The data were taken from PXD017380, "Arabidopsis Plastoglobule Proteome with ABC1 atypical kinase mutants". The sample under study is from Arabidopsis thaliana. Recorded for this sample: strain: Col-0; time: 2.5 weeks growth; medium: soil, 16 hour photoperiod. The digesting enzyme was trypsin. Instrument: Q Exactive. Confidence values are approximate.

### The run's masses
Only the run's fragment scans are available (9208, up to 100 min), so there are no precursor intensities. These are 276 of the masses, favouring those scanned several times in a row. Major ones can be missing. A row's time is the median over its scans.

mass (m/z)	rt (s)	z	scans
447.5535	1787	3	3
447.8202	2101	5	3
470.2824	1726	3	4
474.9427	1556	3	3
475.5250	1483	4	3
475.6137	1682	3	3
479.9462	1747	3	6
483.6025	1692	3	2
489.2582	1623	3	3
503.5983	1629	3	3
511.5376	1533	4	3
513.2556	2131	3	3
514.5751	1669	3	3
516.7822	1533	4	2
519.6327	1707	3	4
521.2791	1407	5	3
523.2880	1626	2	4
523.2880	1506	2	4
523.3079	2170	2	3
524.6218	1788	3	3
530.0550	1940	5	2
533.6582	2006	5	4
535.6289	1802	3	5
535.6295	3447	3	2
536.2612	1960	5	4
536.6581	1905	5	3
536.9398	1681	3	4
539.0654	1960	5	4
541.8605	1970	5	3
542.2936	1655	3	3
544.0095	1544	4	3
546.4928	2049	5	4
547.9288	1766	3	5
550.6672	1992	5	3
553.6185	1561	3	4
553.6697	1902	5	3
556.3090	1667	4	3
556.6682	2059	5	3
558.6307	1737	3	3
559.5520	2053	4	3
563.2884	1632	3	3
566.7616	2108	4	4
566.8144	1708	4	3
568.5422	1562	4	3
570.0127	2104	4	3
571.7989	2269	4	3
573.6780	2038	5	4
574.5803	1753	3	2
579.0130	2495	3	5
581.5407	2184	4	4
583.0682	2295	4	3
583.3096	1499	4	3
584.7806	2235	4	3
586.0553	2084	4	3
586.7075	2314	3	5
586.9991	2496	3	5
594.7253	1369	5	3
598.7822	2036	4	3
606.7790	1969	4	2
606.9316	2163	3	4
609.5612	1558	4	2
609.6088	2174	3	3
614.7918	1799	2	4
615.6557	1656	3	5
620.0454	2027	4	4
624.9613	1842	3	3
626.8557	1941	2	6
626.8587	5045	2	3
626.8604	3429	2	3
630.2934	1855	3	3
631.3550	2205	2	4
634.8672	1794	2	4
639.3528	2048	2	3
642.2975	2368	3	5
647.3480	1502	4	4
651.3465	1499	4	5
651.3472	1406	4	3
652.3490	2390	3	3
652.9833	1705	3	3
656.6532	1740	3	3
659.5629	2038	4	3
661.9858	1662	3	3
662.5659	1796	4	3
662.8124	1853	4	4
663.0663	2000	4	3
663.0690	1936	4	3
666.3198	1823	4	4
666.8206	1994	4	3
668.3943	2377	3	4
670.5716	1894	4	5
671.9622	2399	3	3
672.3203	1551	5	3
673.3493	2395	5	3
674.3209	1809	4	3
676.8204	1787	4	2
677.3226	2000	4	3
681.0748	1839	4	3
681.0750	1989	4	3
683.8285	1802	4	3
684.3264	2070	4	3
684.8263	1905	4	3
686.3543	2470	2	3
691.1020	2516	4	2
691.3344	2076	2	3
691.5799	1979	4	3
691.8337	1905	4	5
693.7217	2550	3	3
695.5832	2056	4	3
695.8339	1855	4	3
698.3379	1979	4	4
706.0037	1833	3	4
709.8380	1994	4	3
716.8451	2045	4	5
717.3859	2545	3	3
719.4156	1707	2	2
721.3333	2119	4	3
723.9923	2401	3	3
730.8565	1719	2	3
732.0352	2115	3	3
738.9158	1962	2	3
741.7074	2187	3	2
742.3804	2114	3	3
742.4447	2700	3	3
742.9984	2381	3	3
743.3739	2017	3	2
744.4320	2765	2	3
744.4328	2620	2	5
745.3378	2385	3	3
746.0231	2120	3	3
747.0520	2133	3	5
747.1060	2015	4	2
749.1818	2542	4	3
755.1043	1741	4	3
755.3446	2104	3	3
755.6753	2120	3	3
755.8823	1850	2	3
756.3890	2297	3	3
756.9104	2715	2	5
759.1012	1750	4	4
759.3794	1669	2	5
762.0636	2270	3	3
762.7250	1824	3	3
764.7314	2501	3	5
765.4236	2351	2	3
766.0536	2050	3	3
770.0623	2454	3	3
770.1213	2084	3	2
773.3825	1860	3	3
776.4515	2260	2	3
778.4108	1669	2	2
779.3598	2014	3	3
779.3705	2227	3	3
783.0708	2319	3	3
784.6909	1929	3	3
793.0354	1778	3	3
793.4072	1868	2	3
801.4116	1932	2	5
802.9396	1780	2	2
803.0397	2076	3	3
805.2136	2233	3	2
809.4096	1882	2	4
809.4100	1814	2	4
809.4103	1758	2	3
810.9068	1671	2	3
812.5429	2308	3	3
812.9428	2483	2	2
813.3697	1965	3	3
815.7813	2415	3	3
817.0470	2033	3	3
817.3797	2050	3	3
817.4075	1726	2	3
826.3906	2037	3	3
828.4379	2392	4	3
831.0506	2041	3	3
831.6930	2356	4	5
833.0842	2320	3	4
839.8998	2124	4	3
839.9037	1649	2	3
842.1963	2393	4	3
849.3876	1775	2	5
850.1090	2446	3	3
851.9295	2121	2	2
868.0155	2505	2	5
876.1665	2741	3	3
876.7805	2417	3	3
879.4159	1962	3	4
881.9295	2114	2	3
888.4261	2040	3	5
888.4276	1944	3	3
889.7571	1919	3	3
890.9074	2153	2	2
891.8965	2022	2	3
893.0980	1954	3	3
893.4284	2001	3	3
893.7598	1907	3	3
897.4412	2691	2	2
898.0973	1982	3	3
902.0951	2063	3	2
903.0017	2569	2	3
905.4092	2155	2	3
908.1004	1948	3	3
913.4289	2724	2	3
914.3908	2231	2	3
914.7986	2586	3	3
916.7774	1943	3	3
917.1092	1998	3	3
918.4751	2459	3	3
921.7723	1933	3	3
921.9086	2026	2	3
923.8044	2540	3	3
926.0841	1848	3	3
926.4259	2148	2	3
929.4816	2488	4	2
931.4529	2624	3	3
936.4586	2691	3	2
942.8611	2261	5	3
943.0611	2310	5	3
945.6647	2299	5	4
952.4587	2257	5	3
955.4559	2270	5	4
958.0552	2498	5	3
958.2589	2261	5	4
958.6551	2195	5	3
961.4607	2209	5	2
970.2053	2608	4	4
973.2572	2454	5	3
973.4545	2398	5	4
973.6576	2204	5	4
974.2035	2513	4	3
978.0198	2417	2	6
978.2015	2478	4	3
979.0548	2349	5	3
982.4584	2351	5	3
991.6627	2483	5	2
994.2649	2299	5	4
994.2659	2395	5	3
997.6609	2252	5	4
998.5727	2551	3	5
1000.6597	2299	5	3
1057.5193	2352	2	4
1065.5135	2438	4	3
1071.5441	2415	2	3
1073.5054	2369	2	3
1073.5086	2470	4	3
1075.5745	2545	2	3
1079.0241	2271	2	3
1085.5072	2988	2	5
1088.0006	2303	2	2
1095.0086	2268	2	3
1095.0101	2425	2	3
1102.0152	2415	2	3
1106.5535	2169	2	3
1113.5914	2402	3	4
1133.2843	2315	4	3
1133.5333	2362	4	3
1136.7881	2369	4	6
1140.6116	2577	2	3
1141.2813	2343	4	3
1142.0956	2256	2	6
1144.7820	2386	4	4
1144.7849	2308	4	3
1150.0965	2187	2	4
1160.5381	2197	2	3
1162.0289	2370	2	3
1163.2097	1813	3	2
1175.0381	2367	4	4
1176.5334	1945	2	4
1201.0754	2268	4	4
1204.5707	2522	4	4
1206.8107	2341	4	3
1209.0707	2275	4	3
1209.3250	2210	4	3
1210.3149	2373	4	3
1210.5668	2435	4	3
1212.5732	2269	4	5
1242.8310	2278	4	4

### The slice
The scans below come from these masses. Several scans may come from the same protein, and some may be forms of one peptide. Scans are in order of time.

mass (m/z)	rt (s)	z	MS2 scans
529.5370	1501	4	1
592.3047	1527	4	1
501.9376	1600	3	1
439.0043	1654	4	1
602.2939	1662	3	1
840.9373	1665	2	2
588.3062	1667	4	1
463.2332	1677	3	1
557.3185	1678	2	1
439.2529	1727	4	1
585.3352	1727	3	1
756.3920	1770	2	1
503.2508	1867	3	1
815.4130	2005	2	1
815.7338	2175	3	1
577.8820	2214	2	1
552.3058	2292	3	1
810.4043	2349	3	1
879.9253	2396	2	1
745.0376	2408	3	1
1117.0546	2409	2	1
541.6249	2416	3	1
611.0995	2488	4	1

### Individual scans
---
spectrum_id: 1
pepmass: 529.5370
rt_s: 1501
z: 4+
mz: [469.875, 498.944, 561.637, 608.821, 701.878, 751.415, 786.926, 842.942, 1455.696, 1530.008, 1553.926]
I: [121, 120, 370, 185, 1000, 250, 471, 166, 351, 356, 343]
Top hit: LATEQAVSVEANKETNVRR, 0.60; else none of these, 0.40
Ions assigned:
- y10++, 608.821
- y12++, 701.878
- y13++, 751.415
- y14++, 786.926

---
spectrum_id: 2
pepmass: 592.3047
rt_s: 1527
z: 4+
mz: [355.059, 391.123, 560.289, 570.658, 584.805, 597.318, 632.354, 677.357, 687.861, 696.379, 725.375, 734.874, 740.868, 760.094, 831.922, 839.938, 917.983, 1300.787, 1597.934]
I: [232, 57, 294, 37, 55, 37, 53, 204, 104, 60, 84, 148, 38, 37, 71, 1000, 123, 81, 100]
Top hit: VVDAM[+15.9949]GVPIDGKGALSDHEQRR, 0.90
Ions assigned:
- y5+, 725.375
- y10++, 584.805
- y12++, 677.357
- y13++, 734.874
- y15++, 839.938
- y15+++, 560.289
- y17++, 917.983

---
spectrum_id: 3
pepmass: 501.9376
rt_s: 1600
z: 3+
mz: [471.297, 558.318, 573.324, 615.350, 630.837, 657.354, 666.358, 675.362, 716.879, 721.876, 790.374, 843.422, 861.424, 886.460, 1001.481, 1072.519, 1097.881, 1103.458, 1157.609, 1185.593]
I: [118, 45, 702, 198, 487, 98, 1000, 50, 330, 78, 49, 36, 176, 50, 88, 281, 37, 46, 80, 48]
Top hit: ATADFRQVGSPNIK, 0.99
Ions assigned:
- y4+, 471.297
- y5+, 558.318
- y6+, 615.350
- y10++, 573.324
- y11++, 630.837
- y12++, 666.358
- y13++, 716.879
- b7+, 790.374
- y12-H2O++, 657.354

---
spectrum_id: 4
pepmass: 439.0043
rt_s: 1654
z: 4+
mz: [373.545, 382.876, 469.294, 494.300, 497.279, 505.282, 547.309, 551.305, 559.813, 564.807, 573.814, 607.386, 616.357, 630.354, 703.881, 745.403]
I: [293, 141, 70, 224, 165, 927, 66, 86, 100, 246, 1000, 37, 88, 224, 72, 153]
Top hit: LNRPSIRGDHLFTVK, 0.90
Ions assigned:
- y4+, 494.300
- y5+, 607.386
- y14+++, 547.309
- b9++, 505.282
- b10++, 573.814
- b10+++, 382.876
- b11++, 630.354
- b12++, 703.881
- b10-H2O++, 564.807
- b13-H2O++, 745.403

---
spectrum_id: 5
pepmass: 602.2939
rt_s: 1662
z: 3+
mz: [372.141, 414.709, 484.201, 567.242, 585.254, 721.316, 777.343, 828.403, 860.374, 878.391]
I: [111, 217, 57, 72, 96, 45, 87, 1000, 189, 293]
Top hit: [+42.0106]-AEEYKNTVPEQETPK, 0.90
Ions assigned:
- y7++, 414.709
- b3+, 372.141
- b6+, 777.343
- b7+, 878.391
- b7-H2O+, 860.374
- PEQET internal, 585.254

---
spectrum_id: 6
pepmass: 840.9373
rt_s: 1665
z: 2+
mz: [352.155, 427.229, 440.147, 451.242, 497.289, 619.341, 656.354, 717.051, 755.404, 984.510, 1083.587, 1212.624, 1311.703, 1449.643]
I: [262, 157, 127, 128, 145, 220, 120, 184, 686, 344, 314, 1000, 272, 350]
Top hit: GNPTVEVDIHTSNGIK, 0.90
Ions assigned:
- y6+, 619.341
- y9+, 984.510
- y10+, 1083.587
- y11+, 1212.624
- y12+, 1311.703
- y12++, 656.354
- y14++, 755.404

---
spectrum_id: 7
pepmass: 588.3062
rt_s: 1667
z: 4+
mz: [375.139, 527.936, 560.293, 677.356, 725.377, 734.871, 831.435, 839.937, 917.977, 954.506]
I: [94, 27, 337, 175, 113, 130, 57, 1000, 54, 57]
Against scan 2, this peptide measures about 15.99 Da lighter. Shared peaks include scan 2's y5+, y12++, y13++, y15++, y15+++ and y17++.
Top hit: VVDAMGVPIDGKGALSDHEQRR, 0.90
Ions assigned:
- y5+, 725.377
- y12++, 677.356
- y13++, 734.871
- y14+++, 527.936
- y15++, 839.937
- y15+++, 560.293
- y17++, 917.977
- y15-NH3++, 831.435

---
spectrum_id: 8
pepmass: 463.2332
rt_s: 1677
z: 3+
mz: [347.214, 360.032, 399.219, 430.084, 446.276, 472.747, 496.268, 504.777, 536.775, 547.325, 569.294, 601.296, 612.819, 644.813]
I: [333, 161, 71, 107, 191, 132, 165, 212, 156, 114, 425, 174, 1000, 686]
Top hit: VSEQFTAM[+15.9949]FRR, 0.90
Ions assigned:
- y7++, 472.747
- y8++, 536.775
- y9++, 601.296
- y10++, 644.813
- y9-CH4SO++, 569.294

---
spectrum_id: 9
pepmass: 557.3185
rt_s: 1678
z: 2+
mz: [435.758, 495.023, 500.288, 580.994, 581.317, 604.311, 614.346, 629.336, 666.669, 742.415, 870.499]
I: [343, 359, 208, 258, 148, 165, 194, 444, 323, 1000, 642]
Top hit: SGVKLEIPDR, 0.90
Ions assigned:
- y4+, 500.288
- y5+, 629.336
- y6+, 742.415
- y7+, 870.499
- y7++, 435.758
- b6+, 614.346

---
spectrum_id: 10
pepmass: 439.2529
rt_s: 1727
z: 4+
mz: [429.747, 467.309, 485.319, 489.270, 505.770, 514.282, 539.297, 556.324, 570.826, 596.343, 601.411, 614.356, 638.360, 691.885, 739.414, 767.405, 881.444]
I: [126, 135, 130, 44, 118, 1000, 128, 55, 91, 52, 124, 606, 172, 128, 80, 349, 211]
Top hit: SGVKLEIPDRAVVENK, 0.90
Ions assigned:
- y4+, 489.270
- y9++, 514.282
- y10++, 570.826
- y12++, 691.885
- y15+++, 556.324
- b6+, 614.356
- y9-NH3++, 505.770
- b6-H2O+, 596.343
- PDRAV internal, 539.297

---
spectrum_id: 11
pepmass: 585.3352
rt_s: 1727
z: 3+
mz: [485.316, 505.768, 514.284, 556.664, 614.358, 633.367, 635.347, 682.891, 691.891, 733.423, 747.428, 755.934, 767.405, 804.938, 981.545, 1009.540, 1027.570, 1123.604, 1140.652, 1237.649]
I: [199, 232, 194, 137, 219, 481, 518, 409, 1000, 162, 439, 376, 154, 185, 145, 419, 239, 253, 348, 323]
The same neutral mass as scan 10, in a different charge state and at about the same time. Recurring here: scan 10's b6+, y9++ and y12++.
Top hit: SGVKLEIPDRAVVENK, 0.99
Ions assigned:
- y9+, 1027.570
- y9++, 514.284
- y10+, 1140.652
- y11++, 635.347
- y12++, 691.891
- y13++, 755.934
- b5+, 485.316
- b6+, 614.358
- b12++, 633.367
- b13++, 682.891
- b14++, 747.428
- y9-H2O+, 1009.540
- y9-NH3++, 505.768
- y10-NH3+, 1123.604

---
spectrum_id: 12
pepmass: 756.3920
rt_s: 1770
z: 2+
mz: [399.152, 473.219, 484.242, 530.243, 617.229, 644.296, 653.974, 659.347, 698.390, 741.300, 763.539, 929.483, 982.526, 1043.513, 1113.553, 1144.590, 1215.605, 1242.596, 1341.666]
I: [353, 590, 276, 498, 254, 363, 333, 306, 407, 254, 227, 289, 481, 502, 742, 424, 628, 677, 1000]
Top hit: AVVENKNINGPEDL, 0.90
Ions assigned:
- y4+, 473.219
- y5+, 530.243
- y6+, 644.296
- y10+, 1113.553
- y11+, 1242.596
- y12+, 1341.666
- b9+, 982.526
- GPED internal, 399.152

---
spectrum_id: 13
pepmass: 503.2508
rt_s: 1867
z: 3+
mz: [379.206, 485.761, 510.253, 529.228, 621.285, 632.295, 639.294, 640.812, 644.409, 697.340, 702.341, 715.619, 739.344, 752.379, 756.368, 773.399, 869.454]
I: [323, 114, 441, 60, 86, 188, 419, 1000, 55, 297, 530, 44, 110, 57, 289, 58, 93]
Top hit: NLNREELEMGFR, 0.99
Ions assigned:
- y3+, 379.206
- y4+, 510.253
- y5+, 639.294
- y6+, 752.379
- y10++, 640.812
- b6+, 756.368
- b7+, 869.454
- y5-H2O+, 621.285
- y10-NH3++, 632.295
- b6-NH3+, 739.344

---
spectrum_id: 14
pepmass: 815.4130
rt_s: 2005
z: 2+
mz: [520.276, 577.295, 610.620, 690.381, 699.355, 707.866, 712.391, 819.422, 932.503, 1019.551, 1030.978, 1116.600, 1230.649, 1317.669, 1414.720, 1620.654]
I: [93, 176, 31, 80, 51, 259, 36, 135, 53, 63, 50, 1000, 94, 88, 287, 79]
Top hit: TNPSNPSIELGPEFK, 0.99
Ions assigned:
- y4+, 520.276
- y5+, 577.295
- y6+, 690.381
- y7+, 819.422
- y8+, 932.503
- y9+, 1019.551
- y10+, 1116.600
- y11+, 1230.649
- y12+, 1317.669
- y13+, 1414.720
- y13++, 707.866
- y13-NH3++, 699.355

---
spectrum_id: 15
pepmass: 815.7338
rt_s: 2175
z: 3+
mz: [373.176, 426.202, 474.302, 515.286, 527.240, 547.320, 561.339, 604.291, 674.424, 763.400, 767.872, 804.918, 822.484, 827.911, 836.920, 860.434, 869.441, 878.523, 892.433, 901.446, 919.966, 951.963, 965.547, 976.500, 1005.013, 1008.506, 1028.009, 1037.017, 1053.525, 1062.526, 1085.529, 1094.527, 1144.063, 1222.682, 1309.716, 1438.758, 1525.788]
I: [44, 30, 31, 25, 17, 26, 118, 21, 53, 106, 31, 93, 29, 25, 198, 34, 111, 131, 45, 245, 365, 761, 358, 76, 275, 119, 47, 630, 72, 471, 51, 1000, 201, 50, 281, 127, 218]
Top hit: SAVDGLTEM[+15.9949]SESEKSGFISLVSR, 0.99
Ions assigned:
- y4+, 474.302
- y5+, 561.339
- y6+, 674.424
- y8+, 878.523
- y9+, 965.547
- y10++, 547.320
- y11+, 1222.682
- y12+, 1309.716
- y13+, 1438.758
- y14+, 1525.788
- y14++, 763.400
- y15++, 836.920
- y16++, 901.446
- y17++, 951.963
- y18++, 1008.506
- y19++, 1037.017
- y20++, 1094.527
- y21++, 1144.063
- b4+, 373.176
- y15-CH4SO++, 804.918
- y15-H2O++, 827.911
- y16-CH4SO++, 869.441
- y16-H2O++, 892.433
- y17-CH4SO++, 919.966
- y18-CH4SO++, 976.500
- y19-CH4SO++, 1005.013
- y19-H2O++, 1028.009
- y20-CH4SO++, 1062.526
- y20-H2O++, 1085.529

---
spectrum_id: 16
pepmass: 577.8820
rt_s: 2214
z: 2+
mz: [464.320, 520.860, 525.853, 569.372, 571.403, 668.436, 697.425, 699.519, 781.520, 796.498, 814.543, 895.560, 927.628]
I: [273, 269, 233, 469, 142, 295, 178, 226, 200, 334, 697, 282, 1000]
Top hit: NLLDKLVVLK, 0.99
Ions assigned:
- y6+, 699.519
- y7+, 814.543
- y8+, 927.628
- y8++, 464.320
- y9++, 520.860
- b6+, 697.425
- b7+, 796.498
- b8+, 895.560
- precursor-NH3++, 569.372

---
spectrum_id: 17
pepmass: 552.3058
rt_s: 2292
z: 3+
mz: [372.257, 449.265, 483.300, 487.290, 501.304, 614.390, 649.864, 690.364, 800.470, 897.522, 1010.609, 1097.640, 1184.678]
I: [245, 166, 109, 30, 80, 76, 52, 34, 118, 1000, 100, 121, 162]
Top hit: GWLNSSLPWIEPKK, 0.99
Ions assigned:
- y4+, 501.304
- y5+, 614.390
- y6+, 800.470
- y7+, 897.522
- y7++, 449.265
- y8+, 1010.609
- y9+, 1097.640
- y10+, 1184.678
- y11++, 649.864

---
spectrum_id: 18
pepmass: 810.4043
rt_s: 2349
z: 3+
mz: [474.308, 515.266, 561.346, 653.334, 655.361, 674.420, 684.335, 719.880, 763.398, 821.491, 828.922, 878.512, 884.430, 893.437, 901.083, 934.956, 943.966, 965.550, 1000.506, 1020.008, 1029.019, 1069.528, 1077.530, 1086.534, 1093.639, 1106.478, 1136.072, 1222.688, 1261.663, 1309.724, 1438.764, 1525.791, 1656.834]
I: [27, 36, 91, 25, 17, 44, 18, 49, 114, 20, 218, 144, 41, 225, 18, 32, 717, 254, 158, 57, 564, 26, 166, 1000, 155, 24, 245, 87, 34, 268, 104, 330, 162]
Relative to scan 15, the neutral mass is about 15.99 Da lighter. The peaks in common include scan 15's y6+, y8+, y9+, y11+, y12+, y13+, y14+ and y14++. Shifted by that mass, divided by the ion's charge: scan 15's y15++ to 828.922, y16++ to 893.437, y17++ to 943.966, y18++ to 1000.506, y19++ to 1029.019.
Top hit: SAVDGLTEMSESEKSGFISLVSR, 0.99
Ions assigned:
- y4+, 474.308
- y5+, 561.346
- y6+, 674.420
- y7+, 821.491
- y8+, 878.512
- y9+, 965.550
- y10+, 1093.639
- y11+, 1222.688
- y12+, 1309.724
- y12++, 655.361
- y13+, 1438.764
- y13++, 719.880
- y14+, 1525.791
- y14++, 763.398
- y15+, 1656.834
- y15++, 828.922
- y16++, 893.437
- y17++, 943.966
- y18++, 1000.506
- y19++, 1029.019
- y20++, 1086.534
- y21++, 1136.072
- y16-H2O++, 884.430
- y17-H2O++, 934.956
- y19-H2O++, 1020.008
- y20-H2O++, 1077.530

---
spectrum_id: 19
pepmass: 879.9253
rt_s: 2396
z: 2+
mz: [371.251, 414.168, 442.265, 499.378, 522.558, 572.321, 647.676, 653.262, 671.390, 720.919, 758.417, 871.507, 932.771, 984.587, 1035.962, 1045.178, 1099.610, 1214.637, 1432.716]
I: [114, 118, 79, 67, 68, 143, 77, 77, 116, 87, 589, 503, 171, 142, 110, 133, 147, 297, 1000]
Top hit: YYSMDDLLSVSNPVR, 0.99
Ions assigned:
- y5+, 572.321
- y6+, 671.390
- y7+, 758.417
- y8+, 871.507
- y9+, 984.587
- y10+, 1099.610
- y11+, 1214.637
- y13+, 1432.716
- b3+, 414.168

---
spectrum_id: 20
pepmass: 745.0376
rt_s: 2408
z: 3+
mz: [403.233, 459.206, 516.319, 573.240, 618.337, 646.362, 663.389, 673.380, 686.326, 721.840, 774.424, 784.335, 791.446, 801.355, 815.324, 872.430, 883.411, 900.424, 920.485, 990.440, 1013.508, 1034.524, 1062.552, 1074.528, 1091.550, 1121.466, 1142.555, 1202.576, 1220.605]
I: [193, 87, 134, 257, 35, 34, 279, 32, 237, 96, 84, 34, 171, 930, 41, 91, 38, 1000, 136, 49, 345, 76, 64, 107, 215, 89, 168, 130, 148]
Top hit: MLDNMVVPLENGDVDVTMLK, 0.90
Ions assigned:
- y7++, 403.233
- y8+, 920.485
- y10+, 1091.550
- y11+, 1220.605
- b8+, 900.424
- b9+, 1013.508
- b10+, 1142.555
- y10-NH3+, 1074.528
- y11-H2O+, 1202.576
- b8-NH3+, 883.411

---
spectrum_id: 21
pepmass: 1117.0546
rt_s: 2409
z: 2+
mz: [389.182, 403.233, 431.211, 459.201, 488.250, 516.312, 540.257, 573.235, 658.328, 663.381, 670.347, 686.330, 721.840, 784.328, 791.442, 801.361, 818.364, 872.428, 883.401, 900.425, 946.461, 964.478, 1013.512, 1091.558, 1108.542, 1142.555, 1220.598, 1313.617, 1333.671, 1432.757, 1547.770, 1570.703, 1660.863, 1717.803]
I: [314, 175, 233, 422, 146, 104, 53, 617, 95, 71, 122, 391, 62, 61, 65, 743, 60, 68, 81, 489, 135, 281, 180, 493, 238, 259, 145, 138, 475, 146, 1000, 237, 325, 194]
Top hit: MLDNMVVPLENGDVDVTMLK, 0.30; else MLDNMVPVLENGDVDVTMLK, 0.25; else none of these, 0.45
Ions assigned, taking the likeliest candidate:
- y10+, 1091.558
- y11+, 1220.598
- y12+, 1333.671
- b8+, 900.425
- b9+, 1013.512
- b10+, 1142.555
- b12+, 1313.617
- y12-H2O++, 658.328
- b8-NH3+, 883.401
- precursor-NH3++, 1108.542

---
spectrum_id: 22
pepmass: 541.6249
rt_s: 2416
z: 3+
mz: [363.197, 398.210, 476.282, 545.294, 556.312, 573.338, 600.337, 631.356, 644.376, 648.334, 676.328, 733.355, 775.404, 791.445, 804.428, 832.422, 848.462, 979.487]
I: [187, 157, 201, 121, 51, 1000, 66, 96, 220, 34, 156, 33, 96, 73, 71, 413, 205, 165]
Top hit: LHFFMVGFAPLTSR, 0.99
Ions assigned:
- y3+, 363.197
- y4+, 476.282
- y5+, 573.338
- y6+, 644.376
- y7+, 791.445
- y8+, 848.462
- b4+, 545.294
- b5+, 676.328
- b6+, 775.404
- b7+, 832.422
- b8+, 979.487
- y5-NH3+, 556.312
- a5+, 648.334
- a7+, 804.428

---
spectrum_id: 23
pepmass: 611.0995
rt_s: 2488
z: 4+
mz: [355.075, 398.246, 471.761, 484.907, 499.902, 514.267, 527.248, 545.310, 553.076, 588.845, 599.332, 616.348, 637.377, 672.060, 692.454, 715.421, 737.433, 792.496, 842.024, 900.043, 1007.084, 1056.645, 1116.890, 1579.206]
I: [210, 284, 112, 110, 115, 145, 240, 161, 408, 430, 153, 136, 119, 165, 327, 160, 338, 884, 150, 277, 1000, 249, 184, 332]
Top hit: MTPVSQDVAETKNLLDKLVVLK, 0.60; else none of these, 0.40
Ions assigned:
- y12++, 692.454
- y14++, 792.496
- y15++, 842.024
- y18++, 1007.084
- y20++++, 553.076
- PVSQD internal, 527.248

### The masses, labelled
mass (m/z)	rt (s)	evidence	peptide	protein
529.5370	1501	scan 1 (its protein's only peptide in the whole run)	LATEQAVSVEANKETNVRR (uncertain)	GC5, if the peptide is right (rests on one peptide)
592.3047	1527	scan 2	VVDAM[+15.9949]GVPIDGKGALSDHEQRR	ATPA
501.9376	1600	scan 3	ATADFRQVGSPNIK	STR4
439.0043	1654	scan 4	LNRPSIRGDHLFTVK	hypothetical protein (A0A7G2E8T0)
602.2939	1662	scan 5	[+42.0106]-AEEYKNTVPEQETPK	ERD10
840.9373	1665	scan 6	GNPTVEVDIHTSNGIK	ENO2
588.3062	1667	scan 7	VVDAMGVPIDGKGALSDHEQRR	ATPA
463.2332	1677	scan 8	VSEQFTAM[+15.9949]FRR	TUBB4 (or a close relative)
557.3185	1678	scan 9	SGVKLEIPDR	UGP2
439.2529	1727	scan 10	SGVKLEIPDRAVVENK	UGP2
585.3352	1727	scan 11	SGVKLEIPDRAVVENK	UGP2
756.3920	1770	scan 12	AVVENKNINGPEDL	UGP2
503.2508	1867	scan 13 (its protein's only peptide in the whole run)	NLNREELEMGFR	At1g15730/F7H2_7 (Q9LMR1) (rests on one peptide)
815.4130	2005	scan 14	TNPSNPSIELGPEFK	UGP2
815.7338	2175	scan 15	SAVDGLTEM[+15.9949]SESEKSGFISLVSR	UGP2
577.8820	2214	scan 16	NLLDKLVVLK	UGP2
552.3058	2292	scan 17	GWLNSSLPWIEPKK	STR4
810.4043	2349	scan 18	SAVDGLTEMSESEKSGFISLVSR	UGP2
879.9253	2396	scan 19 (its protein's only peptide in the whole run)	YYSMDDLLSVSNPVR	FLA9 (rests on one peptide)
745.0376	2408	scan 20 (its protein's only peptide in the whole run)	MLDNMVVPLENGDVDVTMLK	QPT (rests on one peptide)
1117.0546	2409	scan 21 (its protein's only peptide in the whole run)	MLDNMVVPLENGDVDVTMLK (only a guess)	QPT, if the peptide is right (rests on one peptide)
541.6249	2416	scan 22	LHFFMVGFAPLTSR	TUBB4 (or a close relative)
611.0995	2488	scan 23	MTPVSQDVAETKNLLDKLVVLK (uncertain)	UGP2, if the peptide is right

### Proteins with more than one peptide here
- Scans 3 and 17: 2 peptides of Rhodanese-like domain-containing protein 4, chloroplastic (STR4, Q9M158). These scans cover residues 155-168 and 240-253 of its 466 residues.
- Scans 8 and 22: 2 peptides of Tubulin beta-4 chain (TUBB4, P24636). These scans cover residues 263-276 and 381-391 of its 444 residues. Each could also come from a close relative.
- Scans 9, 10, 11, 12, 14, 15, 16 and 18: 6 peptides of UTP--glucose-1-phosphate uridylyltransferase 2 (UGP2, Q9M9P3). These scans cover residues 13-35, 75-84, 387-401 and 446-469 of its 469 residues. Scan 23 may belong here too.